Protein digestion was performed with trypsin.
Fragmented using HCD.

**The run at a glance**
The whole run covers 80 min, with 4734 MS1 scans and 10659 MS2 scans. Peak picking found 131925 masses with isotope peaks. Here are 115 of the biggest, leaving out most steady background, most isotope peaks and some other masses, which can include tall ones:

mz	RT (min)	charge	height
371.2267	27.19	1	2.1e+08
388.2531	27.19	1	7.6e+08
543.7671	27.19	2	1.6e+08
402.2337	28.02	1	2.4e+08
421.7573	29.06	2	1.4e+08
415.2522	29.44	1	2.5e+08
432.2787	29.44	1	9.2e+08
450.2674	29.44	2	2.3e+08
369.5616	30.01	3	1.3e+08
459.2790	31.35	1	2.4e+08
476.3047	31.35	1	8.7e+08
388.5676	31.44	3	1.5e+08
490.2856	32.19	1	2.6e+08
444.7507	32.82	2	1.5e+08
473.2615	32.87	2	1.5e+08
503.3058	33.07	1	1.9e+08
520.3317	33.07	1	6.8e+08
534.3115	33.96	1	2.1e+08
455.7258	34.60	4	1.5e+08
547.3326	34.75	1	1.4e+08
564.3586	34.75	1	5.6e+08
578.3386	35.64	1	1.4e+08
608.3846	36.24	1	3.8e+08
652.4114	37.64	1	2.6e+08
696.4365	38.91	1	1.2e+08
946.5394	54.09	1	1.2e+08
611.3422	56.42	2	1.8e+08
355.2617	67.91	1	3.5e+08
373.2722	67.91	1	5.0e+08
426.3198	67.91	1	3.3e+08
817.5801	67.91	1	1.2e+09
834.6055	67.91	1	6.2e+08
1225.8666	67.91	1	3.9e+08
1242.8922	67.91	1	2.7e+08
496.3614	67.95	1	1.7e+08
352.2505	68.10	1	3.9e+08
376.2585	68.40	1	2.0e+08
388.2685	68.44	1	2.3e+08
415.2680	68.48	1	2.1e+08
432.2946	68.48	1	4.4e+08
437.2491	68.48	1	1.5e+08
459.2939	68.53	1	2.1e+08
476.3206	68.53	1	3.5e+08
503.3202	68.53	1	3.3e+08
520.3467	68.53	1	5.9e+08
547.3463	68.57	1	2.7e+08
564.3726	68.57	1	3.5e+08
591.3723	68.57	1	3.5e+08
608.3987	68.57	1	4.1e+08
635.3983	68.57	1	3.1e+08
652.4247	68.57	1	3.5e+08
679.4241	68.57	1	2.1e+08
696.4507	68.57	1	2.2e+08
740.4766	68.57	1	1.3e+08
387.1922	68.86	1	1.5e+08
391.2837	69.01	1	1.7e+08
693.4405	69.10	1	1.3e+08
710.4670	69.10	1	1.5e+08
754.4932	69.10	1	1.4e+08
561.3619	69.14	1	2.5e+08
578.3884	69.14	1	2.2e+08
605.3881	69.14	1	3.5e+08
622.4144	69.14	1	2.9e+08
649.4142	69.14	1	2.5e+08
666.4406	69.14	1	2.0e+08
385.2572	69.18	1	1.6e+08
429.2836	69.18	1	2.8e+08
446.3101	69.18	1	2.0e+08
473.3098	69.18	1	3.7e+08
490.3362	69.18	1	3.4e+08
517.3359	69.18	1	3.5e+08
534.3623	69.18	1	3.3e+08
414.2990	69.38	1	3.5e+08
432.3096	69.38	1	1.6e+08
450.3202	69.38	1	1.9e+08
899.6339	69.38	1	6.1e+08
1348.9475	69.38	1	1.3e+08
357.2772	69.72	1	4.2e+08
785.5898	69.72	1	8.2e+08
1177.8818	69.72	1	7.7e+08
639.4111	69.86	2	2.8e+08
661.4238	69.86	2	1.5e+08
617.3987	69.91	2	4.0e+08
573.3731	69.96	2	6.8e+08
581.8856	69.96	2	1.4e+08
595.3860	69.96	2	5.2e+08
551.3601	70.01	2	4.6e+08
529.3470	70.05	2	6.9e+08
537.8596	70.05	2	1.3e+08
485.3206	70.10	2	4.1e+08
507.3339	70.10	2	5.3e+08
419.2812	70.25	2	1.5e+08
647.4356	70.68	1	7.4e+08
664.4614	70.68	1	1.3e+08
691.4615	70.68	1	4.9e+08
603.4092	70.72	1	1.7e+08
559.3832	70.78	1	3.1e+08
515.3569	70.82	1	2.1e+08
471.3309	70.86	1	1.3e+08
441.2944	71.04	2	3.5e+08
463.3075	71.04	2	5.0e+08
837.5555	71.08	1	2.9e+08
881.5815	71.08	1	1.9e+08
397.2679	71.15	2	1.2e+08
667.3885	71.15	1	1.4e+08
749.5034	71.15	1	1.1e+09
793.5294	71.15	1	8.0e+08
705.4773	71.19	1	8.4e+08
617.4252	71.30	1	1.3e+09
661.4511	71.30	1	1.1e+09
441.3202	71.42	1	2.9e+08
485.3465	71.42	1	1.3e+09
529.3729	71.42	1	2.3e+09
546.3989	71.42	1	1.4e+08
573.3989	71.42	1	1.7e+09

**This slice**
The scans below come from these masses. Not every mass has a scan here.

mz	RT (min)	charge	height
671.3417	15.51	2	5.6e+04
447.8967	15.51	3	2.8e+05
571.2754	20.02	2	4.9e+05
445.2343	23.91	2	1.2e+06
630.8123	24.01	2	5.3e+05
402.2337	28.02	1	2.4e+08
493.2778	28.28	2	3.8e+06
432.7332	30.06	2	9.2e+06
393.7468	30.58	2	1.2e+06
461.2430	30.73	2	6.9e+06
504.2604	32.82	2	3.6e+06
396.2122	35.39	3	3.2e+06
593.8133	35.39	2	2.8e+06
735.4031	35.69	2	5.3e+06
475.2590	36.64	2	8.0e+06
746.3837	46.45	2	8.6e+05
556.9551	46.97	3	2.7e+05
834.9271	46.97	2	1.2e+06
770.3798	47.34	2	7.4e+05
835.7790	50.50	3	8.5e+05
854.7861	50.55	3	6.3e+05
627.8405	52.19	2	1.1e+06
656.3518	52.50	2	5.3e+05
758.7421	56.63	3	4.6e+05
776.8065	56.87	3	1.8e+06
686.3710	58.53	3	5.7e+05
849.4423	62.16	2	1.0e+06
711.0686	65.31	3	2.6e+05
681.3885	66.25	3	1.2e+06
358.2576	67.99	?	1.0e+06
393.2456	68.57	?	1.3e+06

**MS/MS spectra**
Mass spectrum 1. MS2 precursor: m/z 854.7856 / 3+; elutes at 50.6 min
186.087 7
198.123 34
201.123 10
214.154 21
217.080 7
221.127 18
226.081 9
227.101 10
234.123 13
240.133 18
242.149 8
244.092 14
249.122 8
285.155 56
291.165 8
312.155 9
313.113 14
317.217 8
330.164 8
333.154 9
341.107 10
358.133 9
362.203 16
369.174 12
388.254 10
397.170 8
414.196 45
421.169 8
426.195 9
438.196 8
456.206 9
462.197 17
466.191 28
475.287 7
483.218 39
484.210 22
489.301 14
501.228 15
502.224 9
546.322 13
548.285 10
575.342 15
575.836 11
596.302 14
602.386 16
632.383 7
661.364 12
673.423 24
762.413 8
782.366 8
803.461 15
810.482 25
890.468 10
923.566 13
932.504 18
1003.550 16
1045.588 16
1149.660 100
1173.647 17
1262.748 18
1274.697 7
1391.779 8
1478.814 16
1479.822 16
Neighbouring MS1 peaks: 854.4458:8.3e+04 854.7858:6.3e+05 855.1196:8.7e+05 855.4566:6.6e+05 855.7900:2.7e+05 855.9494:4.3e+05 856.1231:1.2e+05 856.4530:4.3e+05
Interpretation: (cam)-INESIGQGDLSELPELHALTAGLK (0.75)
What each peak is: int(GQ) at 186.087, int(SI) at 201.123, int(ES) at 217.080, int(NE-H2O) at 226.081, int(PE) at 227.101, int(AGL) at 242.149, int(NE) at 244.092, b2 at 285.155, int(ESI-H2O) at 312.155, y3 at 317.217, int(ESI) at 330.164, int(GQGD) at 358.133, y4 at 388.254, b3-NH3 at 397.170, b3 at 414.196, b4-H2O at 483.218, y5 at 489.301, b4 at 501.228, int(PELHA) at 548.285, b5-H2O at 596.302, y6 at 602.386, int(PELHAL) at 661.364, y7 at 673.423, b7-NH3 at 782.366, y8 at 810.482, y9 at 923.566, y11 at 1149.660, y12 at 1262.748, y13 at 1391.779, y14 at 1478.814, y14 isotope at 1479.822

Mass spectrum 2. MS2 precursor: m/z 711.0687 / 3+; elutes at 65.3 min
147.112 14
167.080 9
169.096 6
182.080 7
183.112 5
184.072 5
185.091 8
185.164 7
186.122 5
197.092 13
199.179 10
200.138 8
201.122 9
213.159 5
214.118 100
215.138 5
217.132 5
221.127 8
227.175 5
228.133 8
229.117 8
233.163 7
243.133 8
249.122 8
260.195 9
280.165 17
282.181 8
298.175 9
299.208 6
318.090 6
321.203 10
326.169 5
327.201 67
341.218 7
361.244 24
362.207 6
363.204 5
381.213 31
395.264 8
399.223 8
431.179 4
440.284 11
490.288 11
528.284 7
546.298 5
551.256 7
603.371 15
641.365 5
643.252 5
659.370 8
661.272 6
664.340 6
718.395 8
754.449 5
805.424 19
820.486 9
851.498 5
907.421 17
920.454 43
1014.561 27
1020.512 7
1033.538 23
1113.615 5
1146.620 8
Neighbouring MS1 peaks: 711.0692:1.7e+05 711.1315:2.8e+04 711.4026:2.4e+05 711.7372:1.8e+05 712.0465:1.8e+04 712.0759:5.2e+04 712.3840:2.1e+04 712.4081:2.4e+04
Interpretation: VNIIPSLTFLLDSDLETLK (0.99)
What each peak is: y1 at 147.112, int(PS-H2O) at 167.080, int(SL-H2O) at 183.112, int(PS) at 185.091, a2 at 186.122, b2-NH3 at 197.092, int(II-CO) at 199.179, int(NI-CO) at 200.138, int(SL) at 201.122, b2 at 214.118, int(LT) at 215.138, int(TF-CO) at 221.127, int(II) at 227.175, int(NI) at 228.133, int(LD) at 229.117, int(LE) at 243.133, int(TF) at 249.122, y2 at 260.195, int(IPS-H2O) at 280.165, int(IPS) at 298.175, a3 at 299.208, int(DSD) at 318.090, b3 at 327.201, int(NII) at 341.218, y3 at 361.244, int(LTF) at 362.207, int(PSLT) at 399.223, int(LDSD) at 431.179, b4 at 440.284, y4 at 490.288, y5 at 603.371, int(PSLTFL) at 659.370, y6 at 718.395, y7 at 805.424, b8-H2O at 820.486, y8 at 920.454, y9 at 1033.538, y10 at 1146.620

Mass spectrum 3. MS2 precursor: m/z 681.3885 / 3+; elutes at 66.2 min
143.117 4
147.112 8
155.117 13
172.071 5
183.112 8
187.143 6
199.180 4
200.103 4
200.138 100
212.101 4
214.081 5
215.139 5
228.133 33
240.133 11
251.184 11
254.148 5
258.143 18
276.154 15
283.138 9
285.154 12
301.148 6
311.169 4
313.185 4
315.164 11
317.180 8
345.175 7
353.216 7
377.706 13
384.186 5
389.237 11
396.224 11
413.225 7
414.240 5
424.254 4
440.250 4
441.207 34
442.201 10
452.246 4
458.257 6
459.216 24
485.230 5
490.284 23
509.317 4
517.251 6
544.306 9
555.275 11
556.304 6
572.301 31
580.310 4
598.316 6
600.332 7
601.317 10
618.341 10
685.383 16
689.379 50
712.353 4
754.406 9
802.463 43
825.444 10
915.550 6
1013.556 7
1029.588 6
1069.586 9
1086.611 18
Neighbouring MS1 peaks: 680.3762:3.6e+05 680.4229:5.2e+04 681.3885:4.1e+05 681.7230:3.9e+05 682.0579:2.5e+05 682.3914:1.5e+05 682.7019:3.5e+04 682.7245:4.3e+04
Interpretation: (cam)-AVSSGILSALGNLLAQTIEK (0.75)
What each peak is: y1 at 147.112, int(GN) at 172.071, int(TI-CO) at 187.143, int(AQ) at 200.103, a2 at 200.138, int(TI) at 215.139, b2 at 228.133, y2-H2O at 258.143, y2 at 276.154, int(AQT-H2O) at 283.138, int(LGN) at 285.154, int(AQT) at 301.148, int(LAQ) at 313.185, b3 at 315.164, int(SSGI) at 345.175, b4-H2O at 384.186, y3 at 389.237, b5-H2O at 441.207, b5 at 459.216, y4 at 490.284, a6 at 544.306, b6 at 572.301, y5-H2O at 600.332, y5-NH3 at 601.317, y5 at 618.341, b7 at 685.383, y6 at 689.379, b8-H2O at 754.406, y7 at 802.463, b9-H2O at 825.444, y8 at 915.550, b11 at 1013.556, y9 at 1029.588, y10-NH3 at 1069.586, y10 at 1086.611

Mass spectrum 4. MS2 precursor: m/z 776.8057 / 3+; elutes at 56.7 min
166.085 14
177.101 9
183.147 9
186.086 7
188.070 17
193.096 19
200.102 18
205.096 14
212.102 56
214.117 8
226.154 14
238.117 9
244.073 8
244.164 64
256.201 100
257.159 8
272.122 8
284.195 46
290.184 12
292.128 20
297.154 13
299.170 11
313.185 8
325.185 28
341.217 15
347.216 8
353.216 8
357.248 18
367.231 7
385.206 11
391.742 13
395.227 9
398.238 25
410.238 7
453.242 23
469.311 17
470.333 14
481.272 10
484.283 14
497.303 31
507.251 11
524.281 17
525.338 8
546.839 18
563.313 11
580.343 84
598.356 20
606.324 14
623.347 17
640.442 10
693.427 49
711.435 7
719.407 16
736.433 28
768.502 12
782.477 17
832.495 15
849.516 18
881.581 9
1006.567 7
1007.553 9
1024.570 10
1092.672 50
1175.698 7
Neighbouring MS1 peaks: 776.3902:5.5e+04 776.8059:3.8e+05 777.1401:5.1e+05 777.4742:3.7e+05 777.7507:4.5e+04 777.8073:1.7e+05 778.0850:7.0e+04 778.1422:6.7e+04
Interpretation: (cam)-LLGGVTIAQGGVLPNIQAVLLPK (0.75)
What each peak is: int(QG) at 186.086, int(AQ) at 200.102, int(PN) at 212.102, int(GGV) at 214.117, y2-H2O at 226.154, y2 at 244.164, a2 at 256.201, b2 at 284.195, int(QAV) at 299.170, int(IAQ) at 313.185, int(LPN) at 325.185, b3 at 341.217, y3 at 357.248, int(GVLP) at 367.231, b4 at 398.238, int(PNIQ) at 453.242, a5 at 469.311, y4 at 470.333, b5 at 497.303, int(PNIQA) at 524.281, y10²⁺ at 546.839, b6-H2O at 580.343, b6 at 598.356, int(PNIQAV) at 623.347, y6 at 640.442, b7-H2O at 693.427, b7 at 711.435, y7 at 768.502, b8 at 782.477, y8 at 881.581, b11-H2O at 1006.567, b11-NH3 at 1007.553, b11 at 1024.570, y10 at 1092.672

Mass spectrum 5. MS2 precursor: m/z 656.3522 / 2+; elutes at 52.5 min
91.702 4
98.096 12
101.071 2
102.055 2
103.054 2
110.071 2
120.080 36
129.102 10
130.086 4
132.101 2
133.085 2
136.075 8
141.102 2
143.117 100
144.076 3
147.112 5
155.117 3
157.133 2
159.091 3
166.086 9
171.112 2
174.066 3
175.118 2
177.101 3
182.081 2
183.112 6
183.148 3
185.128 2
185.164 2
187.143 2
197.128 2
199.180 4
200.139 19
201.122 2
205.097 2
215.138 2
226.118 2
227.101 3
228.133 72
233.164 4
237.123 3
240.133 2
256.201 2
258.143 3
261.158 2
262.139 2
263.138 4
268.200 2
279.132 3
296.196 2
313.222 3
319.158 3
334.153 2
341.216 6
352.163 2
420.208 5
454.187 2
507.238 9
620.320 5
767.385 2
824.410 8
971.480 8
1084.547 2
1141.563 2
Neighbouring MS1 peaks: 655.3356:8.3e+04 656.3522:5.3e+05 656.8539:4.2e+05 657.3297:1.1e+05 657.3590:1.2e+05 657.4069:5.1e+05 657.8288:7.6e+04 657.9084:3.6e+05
Interpretation: (cam)-LGIFGFLSTGDK (0.90)
What each peak is: Imm-F at 120.080, y1-H2O at 129.102, y1-NH3 at 130.086, a1 at 143.117, y1 at 147.112, b1 at 171.112, int(FG-CO) at 177.101, int(LS-H2O) at 183.112, a2 at 200.139, int(LS) at 201.122, int(FG) at 205.097, b2 at 228.133, int(IF-CO) at 233.164, int(IF) at 261.158, y2 at 262.139, a3 at 313.222, y3 at 319.158, b3 at 341.216, int(FGF) at 352.163, y4 at 420.208, y5 at 507.238, y6 at 620.320, y7 at 767.385, y8 at 824.410, y9 at 971.480, y10 at 1084.547, y11 at 1141.563

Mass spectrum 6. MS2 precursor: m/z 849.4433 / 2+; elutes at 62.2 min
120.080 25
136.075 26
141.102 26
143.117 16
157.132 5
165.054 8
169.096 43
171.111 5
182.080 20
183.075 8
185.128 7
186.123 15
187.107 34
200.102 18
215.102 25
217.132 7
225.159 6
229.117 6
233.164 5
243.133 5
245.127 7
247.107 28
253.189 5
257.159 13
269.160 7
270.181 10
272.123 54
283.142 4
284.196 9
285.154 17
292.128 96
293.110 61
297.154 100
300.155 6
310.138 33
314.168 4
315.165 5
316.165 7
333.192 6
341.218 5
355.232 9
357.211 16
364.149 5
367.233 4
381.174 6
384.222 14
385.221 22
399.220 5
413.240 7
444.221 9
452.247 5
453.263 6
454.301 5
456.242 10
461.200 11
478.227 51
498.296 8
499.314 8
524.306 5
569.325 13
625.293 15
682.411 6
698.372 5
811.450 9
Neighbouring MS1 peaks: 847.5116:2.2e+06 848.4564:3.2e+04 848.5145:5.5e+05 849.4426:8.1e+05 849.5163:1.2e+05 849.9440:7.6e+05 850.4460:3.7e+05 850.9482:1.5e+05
Interpretation: DVGILALEVYFPAQY (0.99)
What each peak is: Imm-F at 120.080, Imm-Y at 136.075, y1 at 182.080, a2 at 187.107, b2 at 215.102, int(VGI) at 270.181, b3 at 272.123, int(GIL) at 284.196, y2-H2O at 292.128, y2-NH3 at 293.110, int(PAQ) at 297.154, y2 at 310.138, int(ALE) at 314.168, int(FPA) at 316.165, int(GILA) at 355.232, y3-NH3 at 364.149, y3 at 381.174, int(ALEV) at 413.240, int(FPAQ) at 444.221, y4-NH3 at 461.200, y4 at 478.227, b5 at 498.296, b6 at 569.325, y5 at 625.293, b7 at 682.411, b8 at 811.450

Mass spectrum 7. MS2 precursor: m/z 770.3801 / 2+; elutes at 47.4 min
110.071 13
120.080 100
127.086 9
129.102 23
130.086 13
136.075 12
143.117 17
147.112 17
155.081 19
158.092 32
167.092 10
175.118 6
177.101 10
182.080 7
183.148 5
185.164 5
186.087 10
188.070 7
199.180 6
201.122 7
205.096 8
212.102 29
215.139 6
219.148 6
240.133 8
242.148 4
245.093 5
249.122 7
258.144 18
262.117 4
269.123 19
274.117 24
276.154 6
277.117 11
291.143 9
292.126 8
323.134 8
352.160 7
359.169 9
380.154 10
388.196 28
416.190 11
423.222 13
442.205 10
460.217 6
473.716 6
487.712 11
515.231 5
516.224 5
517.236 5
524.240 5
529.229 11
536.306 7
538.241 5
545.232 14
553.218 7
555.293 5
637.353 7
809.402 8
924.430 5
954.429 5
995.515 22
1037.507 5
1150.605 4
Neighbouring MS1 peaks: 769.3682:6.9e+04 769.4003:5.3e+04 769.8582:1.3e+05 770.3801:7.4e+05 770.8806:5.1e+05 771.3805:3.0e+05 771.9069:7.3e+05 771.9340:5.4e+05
Interpretation: PGGGFEPNFTLFEK (0.99)
What each peak is: Imm-F at 120.080, a2 at 127.086, y1-H2O at 129.102, y1-NH3 at 130.086, y1 at 147.112, b2 at 155.081, int(GF-CO) at 177.101, int(GF) at 205.096, b3 at 212.102, int(TL) at 215.139, int(FT) at 249.122, y2-H2O at 258.144, int(NF) at 262.117, b4 at 269.123, y2 at 276.154, int(FE) at 277.117, int(PNF) at 359.169, a5 at 388.196, b5 at 416.190, y3 at 423.222, int(PNFT) at 460.217, a6 at 517.236, y4 at 536.306, b6 at 545.232, y5 at 637.353, y8 at 995.515

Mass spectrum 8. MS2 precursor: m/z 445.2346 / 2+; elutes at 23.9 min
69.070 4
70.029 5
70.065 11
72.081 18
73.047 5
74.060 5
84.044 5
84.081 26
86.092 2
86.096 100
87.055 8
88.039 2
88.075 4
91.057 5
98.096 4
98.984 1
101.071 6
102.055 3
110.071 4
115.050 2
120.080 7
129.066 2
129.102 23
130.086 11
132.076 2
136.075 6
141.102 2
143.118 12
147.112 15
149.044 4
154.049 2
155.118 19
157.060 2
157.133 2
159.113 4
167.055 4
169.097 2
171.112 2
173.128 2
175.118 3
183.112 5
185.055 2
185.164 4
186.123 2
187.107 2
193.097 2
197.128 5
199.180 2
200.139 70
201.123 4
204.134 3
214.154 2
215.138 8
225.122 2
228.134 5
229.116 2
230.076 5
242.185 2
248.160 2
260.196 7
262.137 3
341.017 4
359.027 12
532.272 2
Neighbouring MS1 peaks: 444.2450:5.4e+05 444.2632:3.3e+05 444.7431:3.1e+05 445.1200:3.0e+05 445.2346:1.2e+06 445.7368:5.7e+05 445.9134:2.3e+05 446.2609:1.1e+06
Interpretation: unknown

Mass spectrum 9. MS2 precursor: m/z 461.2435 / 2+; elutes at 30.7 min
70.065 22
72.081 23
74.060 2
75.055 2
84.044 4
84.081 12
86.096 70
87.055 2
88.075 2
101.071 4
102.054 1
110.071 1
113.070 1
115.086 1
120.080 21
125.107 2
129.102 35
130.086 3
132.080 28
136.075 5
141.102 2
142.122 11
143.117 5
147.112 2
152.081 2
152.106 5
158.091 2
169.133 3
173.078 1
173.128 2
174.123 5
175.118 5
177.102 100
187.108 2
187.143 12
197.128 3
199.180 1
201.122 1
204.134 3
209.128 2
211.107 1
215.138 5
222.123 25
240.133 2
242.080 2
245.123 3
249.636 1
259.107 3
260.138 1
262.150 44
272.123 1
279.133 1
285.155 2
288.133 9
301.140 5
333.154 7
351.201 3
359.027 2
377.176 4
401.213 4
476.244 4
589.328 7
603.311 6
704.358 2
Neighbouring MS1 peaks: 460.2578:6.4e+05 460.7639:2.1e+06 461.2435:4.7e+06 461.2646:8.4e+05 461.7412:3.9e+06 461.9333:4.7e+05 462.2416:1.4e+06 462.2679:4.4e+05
Interpretation: (cam)-FQLVDSR (0.70)
What each peak is: Imm-V at 72.081, Imm-Q-NH3 at 84.044, Imm-L/I at 86.096, Imm-Q at 101.071, Imm-F at 120.080, y1-NH3 at 158.091, y1 at 175.118, a1 at 177.102, y2-NH3 at 245.123, y2 at 262.150, b2 at 333.154, y3 at 377.176, y4 at 476.244, y5 at 589.328

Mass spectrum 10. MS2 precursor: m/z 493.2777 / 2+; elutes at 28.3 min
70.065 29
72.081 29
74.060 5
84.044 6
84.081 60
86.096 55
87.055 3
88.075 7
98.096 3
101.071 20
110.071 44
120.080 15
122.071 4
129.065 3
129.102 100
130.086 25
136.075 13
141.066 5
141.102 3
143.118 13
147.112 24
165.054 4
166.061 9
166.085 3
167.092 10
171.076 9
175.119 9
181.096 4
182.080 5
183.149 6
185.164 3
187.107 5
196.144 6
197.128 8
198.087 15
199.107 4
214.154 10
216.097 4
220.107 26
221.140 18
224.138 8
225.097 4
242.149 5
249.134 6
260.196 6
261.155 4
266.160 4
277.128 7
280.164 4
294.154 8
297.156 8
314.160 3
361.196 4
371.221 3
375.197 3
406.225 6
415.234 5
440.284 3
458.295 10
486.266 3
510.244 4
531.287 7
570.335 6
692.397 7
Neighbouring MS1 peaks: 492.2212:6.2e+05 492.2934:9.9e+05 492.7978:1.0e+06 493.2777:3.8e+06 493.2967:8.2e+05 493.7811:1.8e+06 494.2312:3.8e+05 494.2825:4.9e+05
Interpretation: (cam)-VHSFPTLK (0.85)
What each peak is: Imm-P at 70.065, Imm-V at 72.081, Imm-T at 74.060, Imm-K-NH3 at 84.081, Imm-L/I at 86.096, Imm-H at 110.071, Imm-F at 120.080, a1 at 129.102, y1-NH3 at 130.086, y1 at 147.112, int(PT-H2O) at 181.096, int(PT) at 199.107, y4-NH3²⁺ at 221.140, int(HS) at 225.097, y2 at 260.196, a2 at 266.160, b2 at 294.154, y7-H2O²⁺ at 406.225, y7²⁺ at 415.234, y4-H2O at 440.284, y4 at 458.295, b4-H2O at 510.244, y6 at 692.397

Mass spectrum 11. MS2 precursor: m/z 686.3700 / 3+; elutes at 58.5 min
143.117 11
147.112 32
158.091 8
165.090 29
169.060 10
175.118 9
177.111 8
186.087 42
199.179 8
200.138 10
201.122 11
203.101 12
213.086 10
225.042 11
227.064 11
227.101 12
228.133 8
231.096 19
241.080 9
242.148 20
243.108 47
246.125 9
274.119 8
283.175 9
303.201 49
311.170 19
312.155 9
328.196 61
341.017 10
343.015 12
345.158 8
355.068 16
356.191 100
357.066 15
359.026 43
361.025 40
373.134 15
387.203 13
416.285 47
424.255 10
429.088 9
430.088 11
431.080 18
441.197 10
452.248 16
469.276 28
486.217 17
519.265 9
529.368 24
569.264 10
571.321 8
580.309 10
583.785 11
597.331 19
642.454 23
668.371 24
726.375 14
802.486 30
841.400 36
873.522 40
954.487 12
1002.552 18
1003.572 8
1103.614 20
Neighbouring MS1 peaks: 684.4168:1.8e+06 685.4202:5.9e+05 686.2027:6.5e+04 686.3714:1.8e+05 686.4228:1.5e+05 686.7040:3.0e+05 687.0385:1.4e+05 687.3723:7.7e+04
Interpretation: (cam)-AGGILQEDITEAC(cam)LILGVK (0.70)
What each peak is: y1 at 147.112, a2 at 158.091, b2 at 186.087, int(TE-CO) at 203.101, int(TE-H2O) at 213.086, int(GGI) at 228.133, int(TE) at 231.096, int(LQ) at 242.148, b3 at 243.108, int(C(cam)L-CO) at 246.125, int(C(cam)L) at 274.119, y3 at 303.201, a4 at 328.196, int(AC(cam)L) at 345.158, b4 at 356.191, int(QED) at 373.134, int(C(cam)LI) at 387.203, y4 at 416.285, b5 at 469.276, int(LQED) at 486.217, y5 at 529.368, b6-NH3 at 580.309, b6 at 597.331, y6 at 642.454, b7 at 726.375, y7 at 802.486, b8 at 841.400, y8 at 873.522, b9 at 954.487, y9 at 1002.552, y10 at 1103.614

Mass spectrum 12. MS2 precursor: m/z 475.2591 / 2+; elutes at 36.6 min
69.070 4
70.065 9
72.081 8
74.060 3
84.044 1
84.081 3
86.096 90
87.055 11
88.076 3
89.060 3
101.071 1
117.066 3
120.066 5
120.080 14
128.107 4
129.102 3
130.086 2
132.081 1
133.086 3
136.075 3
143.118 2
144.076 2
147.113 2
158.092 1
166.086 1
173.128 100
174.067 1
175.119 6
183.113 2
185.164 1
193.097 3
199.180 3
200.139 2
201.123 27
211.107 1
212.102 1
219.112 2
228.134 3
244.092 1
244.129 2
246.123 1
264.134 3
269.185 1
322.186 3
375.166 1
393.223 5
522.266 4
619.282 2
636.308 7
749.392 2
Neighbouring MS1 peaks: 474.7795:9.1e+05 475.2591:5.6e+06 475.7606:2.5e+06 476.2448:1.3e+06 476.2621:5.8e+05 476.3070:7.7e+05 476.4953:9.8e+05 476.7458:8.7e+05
Interpretation: SLINEAFR (0.99)
What each peak is: Imm-E-H2O at 84.044, Imm-L/I at 86.096, Imm-N at 87.055, Imm-F at 120.080, y1-NH3 at 158.092, a2 at 173.128, y1 at 175.119, b2-H2O at 183.113, int(IN-CO) at 200.139, b2 at 201.123, int(AF) at 219.112, int(IN) at 228.134, int(NE) at 244.092, y2 at 322.186, y3 at 393.223, y4 at 522.266, y5-NH3 at 619.282, y5 at 636.308, y6 at 749.392

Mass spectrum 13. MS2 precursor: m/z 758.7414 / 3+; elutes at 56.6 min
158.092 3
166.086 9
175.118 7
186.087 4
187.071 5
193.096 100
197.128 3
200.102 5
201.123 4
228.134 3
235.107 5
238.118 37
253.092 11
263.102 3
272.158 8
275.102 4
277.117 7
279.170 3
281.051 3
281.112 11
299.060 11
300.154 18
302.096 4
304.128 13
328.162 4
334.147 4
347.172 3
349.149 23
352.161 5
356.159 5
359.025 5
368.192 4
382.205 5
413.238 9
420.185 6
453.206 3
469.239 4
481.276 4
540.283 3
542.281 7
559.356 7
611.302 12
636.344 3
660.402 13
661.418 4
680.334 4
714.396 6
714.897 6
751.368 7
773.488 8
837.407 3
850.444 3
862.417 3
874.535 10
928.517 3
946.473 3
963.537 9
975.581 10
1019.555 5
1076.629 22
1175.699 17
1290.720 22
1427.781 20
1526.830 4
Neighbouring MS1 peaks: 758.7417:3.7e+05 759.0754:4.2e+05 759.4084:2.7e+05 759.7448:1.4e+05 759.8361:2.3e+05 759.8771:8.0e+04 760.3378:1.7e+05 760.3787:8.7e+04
Interpretation: (cam)-YQAGGLTVHDVTTTLTSLLAR (0.70)
What each peak is: y1-NH3 at 158.092, y1 at 175.118, int(AGG) at 186.087, a1 at 193.096, int(QA) at 200.102, int(TV) at 201.123, int(GGL) at 228.134, int(HD) at 253.092, int(GLT) at 272.158, b2 at 349.149, int(VHD) at 352.161, b3 at 420.185, int(TVHD) at 453.206, y5 at 559.356, y6 at 660.402, y13²⁺ at 714.396, y13²⁺ isotope at 714.897, b14²⁺ at 751.368, y7 at 773.488, y8 at 874.535, y19²⁺ at 963.537, y9 at 975.581, y10 at 1076.629, y11 at 1175.699, y12 at 1290.720, y13 at 1427.781, y14 at 1526.830

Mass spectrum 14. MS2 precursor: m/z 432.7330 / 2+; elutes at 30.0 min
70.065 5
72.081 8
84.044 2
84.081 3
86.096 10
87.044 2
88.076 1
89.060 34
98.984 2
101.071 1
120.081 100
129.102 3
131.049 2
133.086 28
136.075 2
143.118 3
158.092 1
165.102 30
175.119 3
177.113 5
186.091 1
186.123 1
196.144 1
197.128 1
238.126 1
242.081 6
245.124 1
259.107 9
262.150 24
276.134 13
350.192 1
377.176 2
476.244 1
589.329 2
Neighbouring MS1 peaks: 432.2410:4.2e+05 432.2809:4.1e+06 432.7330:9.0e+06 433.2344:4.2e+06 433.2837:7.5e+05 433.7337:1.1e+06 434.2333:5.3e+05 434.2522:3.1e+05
Interpretation: FQLVDSR (0.99)
What each peak is: Imm-V at 72.081, Imm-Q-NH3 at 84.044, Imm-L/I at 86.096, Imm-Q at 101.071, Imm-F at 120.081, y1-NH3 at 158.092, y1 at 175.119, y2-NH3 at 245.124, b2-NH3 at 259.107, y2 at 262.150, b2 at 276.134, y6-H2O²⁺ at 350.192, y3 at 377.176, y4 at 476.244, y5 at 589.329

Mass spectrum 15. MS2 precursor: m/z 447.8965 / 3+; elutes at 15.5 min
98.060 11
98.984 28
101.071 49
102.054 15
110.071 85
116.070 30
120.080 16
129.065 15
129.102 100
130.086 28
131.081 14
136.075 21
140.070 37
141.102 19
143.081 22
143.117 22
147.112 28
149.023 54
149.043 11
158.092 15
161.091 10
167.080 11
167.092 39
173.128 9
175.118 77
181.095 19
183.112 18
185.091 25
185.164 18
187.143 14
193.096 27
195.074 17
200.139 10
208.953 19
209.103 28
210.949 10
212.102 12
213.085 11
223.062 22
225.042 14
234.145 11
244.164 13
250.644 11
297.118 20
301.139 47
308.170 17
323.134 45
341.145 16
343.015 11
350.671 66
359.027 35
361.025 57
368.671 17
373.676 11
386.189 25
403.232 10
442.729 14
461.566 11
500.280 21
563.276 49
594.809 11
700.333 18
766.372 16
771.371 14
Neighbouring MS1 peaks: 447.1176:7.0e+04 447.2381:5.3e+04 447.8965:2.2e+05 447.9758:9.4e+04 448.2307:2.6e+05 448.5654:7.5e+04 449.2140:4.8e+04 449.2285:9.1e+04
Interpretation: ETQVIAHGQGSSK (0.99)
What each peak is: Imm-Q at 101.071, a1 at 102.054, Imm-H at 110.071, y1-H2O at 129.102, y1-NH3 at 130.086, y1 at 147.112, y3²⁺ at 161.091, b2-H2O at 213.085, y2 at 234.145, b3-H2O at 341.145, y7²⁺ at 350.671, y8²⁺ at 386.189, y9²⁺ at 442.729, y6 at 563.276, y7 at 700.333, y8 at 771.371

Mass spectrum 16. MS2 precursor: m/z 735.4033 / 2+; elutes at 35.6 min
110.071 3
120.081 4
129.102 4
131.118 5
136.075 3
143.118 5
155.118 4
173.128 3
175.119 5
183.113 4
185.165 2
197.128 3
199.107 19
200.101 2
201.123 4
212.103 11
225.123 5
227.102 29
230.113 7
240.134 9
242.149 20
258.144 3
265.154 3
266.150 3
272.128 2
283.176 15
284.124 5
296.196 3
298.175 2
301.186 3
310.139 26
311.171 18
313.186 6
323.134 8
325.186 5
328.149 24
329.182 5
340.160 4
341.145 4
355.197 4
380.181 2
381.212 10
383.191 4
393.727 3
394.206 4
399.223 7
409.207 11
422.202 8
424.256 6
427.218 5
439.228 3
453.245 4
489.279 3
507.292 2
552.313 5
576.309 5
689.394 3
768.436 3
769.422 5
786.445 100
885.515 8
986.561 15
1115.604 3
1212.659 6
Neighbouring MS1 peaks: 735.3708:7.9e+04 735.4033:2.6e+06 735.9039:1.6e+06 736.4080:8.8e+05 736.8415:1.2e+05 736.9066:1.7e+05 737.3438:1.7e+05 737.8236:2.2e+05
Interpretation: SGIPETVPLSTVNR (0.98)
What each peak is: y1 at 175.119, b3-H2O at 240.134, b3 at 258.144, int(TVP) at 298.175, int(PET-H2O) at 310.139, int(PET) at 328.149, b4 at 355.197, y7²⁺ at 393.727, int(PLST) at 399.223, int(PETV) at 427.218, y4 at 489.279, y5 at 576.309, y6 at 689.394, y7-H2O at 768.436, y7-NH3 at 769.422, y7 at 786.445, y8 at 885.515, y9 at 986.561, y10 at 1115.604, y11 at 1212.659

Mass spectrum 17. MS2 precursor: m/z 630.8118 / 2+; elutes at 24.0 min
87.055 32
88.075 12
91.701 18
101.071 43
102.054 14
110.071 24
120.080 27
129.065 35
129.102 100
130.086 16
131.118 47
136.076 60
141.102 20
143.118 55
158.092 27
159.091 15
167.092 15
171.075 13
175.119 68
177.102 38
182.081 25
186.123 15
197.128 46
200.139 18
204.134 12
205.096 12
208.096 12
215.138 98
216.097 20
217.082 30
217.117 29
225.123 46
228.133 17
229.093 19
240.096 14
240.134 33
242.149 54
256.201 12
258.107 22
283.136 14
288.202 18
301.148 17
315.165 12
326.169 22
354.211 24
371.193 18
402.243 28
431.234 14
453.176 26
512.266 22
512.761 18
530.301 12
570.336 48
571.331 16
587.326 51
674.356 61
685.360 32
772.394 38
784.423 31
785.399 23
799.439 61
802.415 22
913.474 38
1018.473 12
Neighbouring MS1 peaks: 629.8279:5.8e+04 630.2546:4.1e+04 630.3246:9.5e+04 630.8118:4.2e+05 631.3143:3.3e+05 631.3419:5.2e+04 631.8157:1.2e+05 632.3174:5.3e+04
Interpretation: EITDQSGGAGGLR (0.99)
What each peak is: Imm-Q at 101.071, a1 at 102.054, y1-NH3 at 158.092, y1 at 175.119, a2 at 215.138, b2-H2O at 225.123, int(GGL) at 228.133, y2 at 288.202, b3-H2O at 326.169, y4 at 402.243, y6 at 530.301, y7 at 587.326, y8 at 674.356, y9 at 802.415

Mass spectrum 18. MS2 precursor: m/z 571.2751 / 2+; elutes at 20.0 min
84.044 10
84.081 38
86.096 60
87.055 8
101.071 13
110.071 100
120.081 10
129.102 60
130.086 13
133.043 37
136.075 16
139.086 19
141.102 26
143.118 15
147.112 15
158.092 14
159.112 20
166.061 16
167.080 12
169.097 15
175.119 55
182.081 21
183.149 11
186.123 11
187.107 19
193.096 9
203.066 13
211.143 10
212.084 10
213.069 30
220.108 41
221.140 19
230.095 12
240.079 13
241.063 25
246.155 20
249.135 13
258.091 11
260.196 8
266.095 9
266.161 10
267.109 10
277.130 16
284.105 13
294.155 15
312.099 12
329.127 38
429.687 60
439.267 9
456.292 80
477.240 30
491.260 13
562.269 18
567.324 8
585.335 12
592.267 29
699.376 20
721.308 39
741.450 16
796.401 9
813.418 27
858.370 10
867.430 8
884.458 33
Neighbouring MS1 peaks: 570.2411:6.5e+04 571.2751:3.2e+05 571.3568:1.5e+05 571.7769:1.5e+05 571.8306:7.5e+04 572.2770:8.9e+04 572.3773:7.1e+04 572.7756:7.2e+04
Interpretation: C(cam)PANNEPIAR (0.99)
What each peak is: Imm-E-H2O at 84.044, Imm-L/I at 86.096, Imm-N at 87.055, a1 at 133.043, y1-NH3 at 158.092, y1 at 175.119, a2 at 230.095, b2-H2O at 240.079, y2 at 246.155, b2 at 258.091, b3 at 329.127, y4-NH3 at 439.267, y4 at 456.292, y9²⁺ at 491.260, parent-H2O²⁺ at 562.269, y5-H2O at 567.324, y5 at 585.335, y6 at 699.376, y7-NH3 at 796.401, y7 at 813.418, y8-NH3 at 867.430, y8 at 884.458

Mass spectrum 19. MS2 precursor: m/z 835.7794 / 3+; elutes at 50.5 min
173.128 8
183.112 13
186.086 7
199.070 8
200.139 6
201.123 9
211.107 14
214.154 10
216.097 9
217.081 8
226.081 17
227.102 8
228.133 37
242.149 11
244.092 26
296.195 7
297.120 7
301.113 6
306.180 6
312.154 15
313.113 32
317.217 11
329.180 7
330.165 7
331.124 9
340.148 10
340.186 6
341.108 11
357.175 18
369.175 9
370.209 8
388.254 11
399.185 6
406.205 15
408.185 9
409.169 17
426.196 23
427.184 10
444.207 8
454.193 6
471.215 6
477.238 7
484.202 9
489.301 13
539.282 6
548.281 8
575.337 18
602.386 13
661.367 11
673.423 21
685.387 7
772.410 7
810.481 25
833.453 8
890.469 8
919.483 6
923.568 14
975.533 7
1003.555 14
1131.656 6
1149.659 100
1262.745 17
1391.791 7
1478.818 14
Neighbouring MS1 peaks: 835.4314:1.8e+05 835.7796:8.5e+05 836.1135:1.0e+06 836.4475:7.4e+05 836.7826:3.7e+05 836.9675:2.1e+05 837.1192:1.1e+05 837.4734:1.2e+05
Interpretation: INESIGQGDLSELPELHALTAGLK (0.99)
What each peak is: int(SI-CO) at 173.128, int(SI-H2O) at 183.112, int(GQ) at 186.086, int(ES-H2O) at 199.070, a2 at 200.139, int(SI) at 201.123, b2-NH3 at 211.107, int(NE-CO) at 216.097, int(ES) at 217.081, int(NE-H2O) at 226.081, int(PE) at 227.102, b2 at 228.133, int(AGL) at 242.149, int(NE) at 244.092, int(QGD) at 301.113, int(ESI-H2O) at 312.154, int(NES-H2O) at 313.113, y3 at 317.217, a3 at 329.180, int(ESI) at 330.165, int(NES) at 331.124, b3-NH3 at 340.148, int(ELP) at 340.186, b3 at 357.175, y4 at 388.254, b4-H2O at 426.196, b4-NH3 at 427.184, b4 at 444.207, y5 at 489.301, b5-H2O at 539.282, int(PELHA) at 548.281, y11²⁺ at 575.337, y6 at 602.386, int(PELHAL) at 661.367, y7 at 673.423, y8 at 810.481, y9 at 923.568, y11-H2O at 1131.656, y11 at 1149.659, y12 at 1262.745, y13 at 1391.791, y14 at 1478.818

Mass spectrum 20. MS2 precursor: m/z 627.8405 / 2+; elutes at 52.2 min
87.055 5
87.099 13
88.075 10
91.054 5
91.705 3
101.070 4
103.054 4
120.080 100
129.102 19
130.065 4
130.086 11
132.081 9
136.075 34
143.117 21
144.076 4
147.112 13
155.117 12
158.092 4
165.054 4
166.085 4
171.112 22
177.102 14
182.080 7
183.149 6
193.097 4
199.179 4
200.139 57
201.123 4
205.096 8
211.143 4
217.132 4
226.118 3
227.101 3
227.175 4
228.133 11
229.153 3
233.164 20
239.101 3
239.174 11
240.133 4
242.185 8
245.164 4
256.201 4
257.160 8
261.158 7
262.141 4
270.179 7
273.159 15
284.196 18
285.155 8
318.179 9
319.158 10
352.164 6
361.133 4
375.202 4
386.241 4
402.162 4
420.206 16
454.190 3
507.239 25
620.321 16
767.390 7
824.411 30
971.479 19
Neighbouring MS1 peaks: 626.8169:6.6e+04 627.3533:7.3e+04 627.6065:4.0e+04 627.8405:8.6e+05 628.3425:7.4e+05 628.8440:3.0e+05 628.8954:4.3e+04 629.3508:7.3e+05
Relative to scan 5, the neutral mass is about 57.02 Da lighter. The peaks in common include scan 5's y2, y3, y4, y5, y6, y7, y8 and y9. Moved by the same mass: scan 5's b2 to 171.112, b3 to 284.196.
Interpretation: LGIFGFLSTGDK (0.99)
What each peak is: Imm-F at 120.080, y1-H2O at 129.102, y1-NH3 at 130.086, a2 at 143.117, y1 at 147.112, b2 at 171.112, int(FG-CO) at 177.102, int(LS) at 201.123, int(FG) at 205.096, int(IF-CO) at 233.164, a3 at 256.201, int(IF) at 261.158, y2 at 262.141, b3 at 284.196, int(GIF) at 318.179, y3 at 319.158, int(FGF) at 352.164, int(STGD) at 361.133, int(GIFG) at 375.202, y4 at 420.206, y5 at 507.239, y6 at 620.321, y7 at 767.390, y8 at 824.411, y9 at 971.479

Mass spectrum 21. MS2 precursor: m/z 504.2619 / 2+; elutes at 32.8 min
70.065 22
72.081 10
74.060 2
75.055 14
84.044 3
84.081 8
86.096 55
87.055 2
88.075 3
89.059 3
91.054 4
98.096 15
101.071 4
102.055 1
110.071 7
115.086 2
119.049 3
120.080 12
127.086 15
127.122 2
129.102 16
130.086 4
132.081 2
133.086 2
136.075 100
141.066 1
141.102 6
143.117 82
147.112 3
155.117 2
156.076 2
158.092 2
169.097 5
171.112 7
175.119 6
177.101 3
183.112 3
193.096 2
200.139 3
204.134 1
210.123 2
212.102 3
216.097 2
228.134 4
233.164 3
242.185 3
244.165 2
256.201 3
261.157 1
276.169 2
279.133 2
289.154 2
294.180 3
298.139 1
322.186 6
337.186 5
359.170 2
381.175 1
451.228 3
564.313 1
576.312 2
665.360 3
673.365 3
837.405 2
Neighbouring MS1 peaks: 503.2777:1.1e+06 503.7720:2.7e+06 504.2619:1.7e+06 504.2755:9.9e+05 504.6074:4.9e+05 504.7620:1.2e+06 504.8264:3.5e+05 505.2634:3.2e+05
Interpretation: (cam)-IGDTIEFR (0.75)
What each peak is: Imm-T at 74.060, Imm-E-H2O at 84.044, Imm-L/I at 86.096, Imm-E at 102.055, Imm-F at 120.080, a1 at 143.117, y1-NH3 at 158.092, b1 at 171.112, y1 at 175.119, a2 at 200.139, b2-H2O at 210.123, b2 at 228.134, y2 at 322.186, y3 at 451.228, y4 at 564.313, y5 at 665.360, y7 at 837.405

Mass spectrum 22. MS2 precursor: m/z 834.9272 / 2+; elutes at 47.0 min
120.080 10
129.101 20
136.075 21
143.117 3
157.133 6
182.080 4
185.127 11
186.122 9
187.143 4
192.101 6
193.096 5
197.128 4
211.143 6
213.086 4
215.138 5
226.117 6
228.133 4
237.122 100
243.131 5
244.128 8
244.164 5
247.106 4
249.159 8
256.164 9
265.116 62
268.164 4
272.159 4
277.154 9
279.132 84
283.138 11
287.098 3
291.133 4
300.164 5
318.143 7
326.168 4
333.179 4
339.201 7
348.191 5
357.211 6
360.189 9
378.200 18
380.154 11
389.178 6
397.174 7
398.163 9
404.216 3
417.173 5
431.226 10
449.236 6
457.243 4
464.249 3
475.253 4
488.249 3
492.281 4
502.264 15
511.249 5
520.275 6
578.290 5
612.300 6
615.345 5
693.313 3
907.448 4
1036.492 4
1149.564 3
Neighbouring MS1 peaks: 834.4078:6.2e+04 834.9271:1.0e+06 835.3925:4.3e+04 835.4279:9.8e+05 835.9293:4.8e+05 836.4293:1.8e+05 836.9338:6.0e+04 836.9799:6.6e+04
Interpretation: TYLAALETLDNGKPY (0.99)
What each peak is: Imm-Y at 136.075, int(LA-CO) at 157.133, y1 at 182.080, int(LA) at 185.127, int(GK) at 186.122, int(TL-CO) at 187.143, int(TL-H2O) at 197.128, int(TL) at 215.138, a2 at 237.122, int(LE) at 243.131, b2-H2O at 247.106, int(YL-CO) at 249.159, int(LAA) at 256.164, b2 at 265.116, int(YL) at 277.154, y2 at 279.132, int(DNG) at 287.098, int(NGK) at 300.164, int(YLA) at 348.191, b3-H2O at 360.189, b3 at 378.200, b4-H2O at 431.226, b4 at 449.236, y4 at 464.249, a5 at 492.281, b5-H2O at 502.264, b5 at 520.275, y5 at 578.290, b6-H2O at 615.345, y6 at 693.313, y8 at 907.448, y9 at 1036.492, y10 at 1149.564

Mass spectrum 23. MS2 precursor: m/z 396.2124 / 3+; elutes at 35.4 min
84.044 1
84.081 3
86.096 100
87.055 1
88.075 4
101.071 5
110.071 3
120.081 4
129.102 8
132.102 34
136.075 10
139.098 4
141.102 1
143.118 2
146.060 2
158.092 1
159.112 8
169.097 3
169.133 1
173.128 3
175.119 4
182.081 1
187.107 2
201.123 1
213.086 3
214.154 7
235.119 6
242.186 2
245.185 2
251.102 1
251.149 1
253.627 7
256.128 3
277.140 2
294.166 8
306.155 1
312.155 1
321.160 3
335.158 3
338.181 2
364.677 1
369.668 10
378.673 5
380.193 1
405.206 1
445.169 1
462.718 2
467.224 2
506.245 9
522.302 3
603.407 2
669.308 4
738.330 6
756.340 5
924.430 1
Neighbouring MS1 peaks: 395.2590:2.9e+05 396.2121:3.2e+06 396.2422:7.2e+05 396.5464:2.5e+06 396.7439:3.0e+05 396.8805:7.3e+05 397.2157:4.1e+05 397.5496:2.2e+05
Interpretation: RHPDYSVSLL (0.99)
What each peak is: Imm-L/I at 86.096, Imm-H at 110.071, y1 at 132.102, Imm-Y at 136.075, int(SL-CO) at 173.128, b3-H2O²⁺ at 187.107, int(SL) at 201.123, int(PD) at 213.086, int(HP) at 235.119, y2 at 245.185, int(YS) at 251.102, b4²⁺ at 253.627, b2-NH3 at 277.140, b2 at 294.166, b5²⁺ at 335.158, b6-H2O²⁺ at 369.668, b6²⁺ at 378.673, b8-H2O²⁺ at 462.718, b4 at 506.245, b5 at 669.308, b6-H2O at 738.330, b6 at 756.340, b8-H2O at 924.430

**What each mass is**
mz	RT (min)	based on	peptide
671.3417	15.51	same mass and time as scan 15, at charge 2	ETQVIAHGQGSSK
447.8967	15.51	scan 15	ETQVIAHGQGSSK
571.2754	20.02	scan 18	C(cam)PANNEPIAR
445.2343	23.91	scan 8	unlabelled
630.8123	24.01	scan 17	EITDQSGGAGGLR
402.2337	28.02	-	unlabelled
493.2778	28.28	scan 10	(cam)-VHSFPTLK
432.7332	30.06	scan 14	FQLVDSR
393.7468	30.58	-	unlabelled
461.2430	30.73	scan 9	(cam)-FQLVDSR (uncertain)
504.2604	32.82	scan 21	(cam)-IGDTIEFR (uncertain)
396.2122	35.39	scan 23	RHPDYSVSLL
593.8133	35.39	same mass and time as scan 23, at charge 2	RHPDYSVSLL
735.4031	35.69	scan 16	SGIPETVPLSTVNR
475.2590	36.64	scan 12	SLINEAFR
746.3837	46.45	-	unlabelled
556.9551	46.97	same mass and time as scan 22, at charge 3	TYLAALETLDNGKPY
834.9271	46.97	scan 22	TYLAALETLDNGKPY
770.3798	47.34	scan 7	PGGGFEPNFTLFEK
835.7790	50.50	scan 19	INESIGQGDLSELPELHALTAGLK
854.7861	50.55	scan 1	(cam)-INESIGQGDLSELPELHALTAGLK (uncertain)
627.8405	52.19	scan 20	LGIFGFLSTGDK
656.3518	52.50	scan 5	(cam)-LGIFGFLSTGDK
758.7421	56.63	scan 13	(cam)-YQAGGLTVHDVTTTLTSLLAR (uncertain)
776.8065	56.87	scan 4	(cam)-LLGGVTIAQGGVLPNIQAVLLPK (uncertain)
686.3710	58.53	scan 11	(cam)-AGGILQEDITEAC(cam)LILGVK (uncertain)
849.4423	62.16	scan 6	DVGILALEVYFPAQY
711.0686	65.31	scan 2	VNIIPSLTFLLDSDLETLK
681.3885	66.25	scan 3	(cam)-AVSSGILSALGNLLAQTIEK (uncertain)
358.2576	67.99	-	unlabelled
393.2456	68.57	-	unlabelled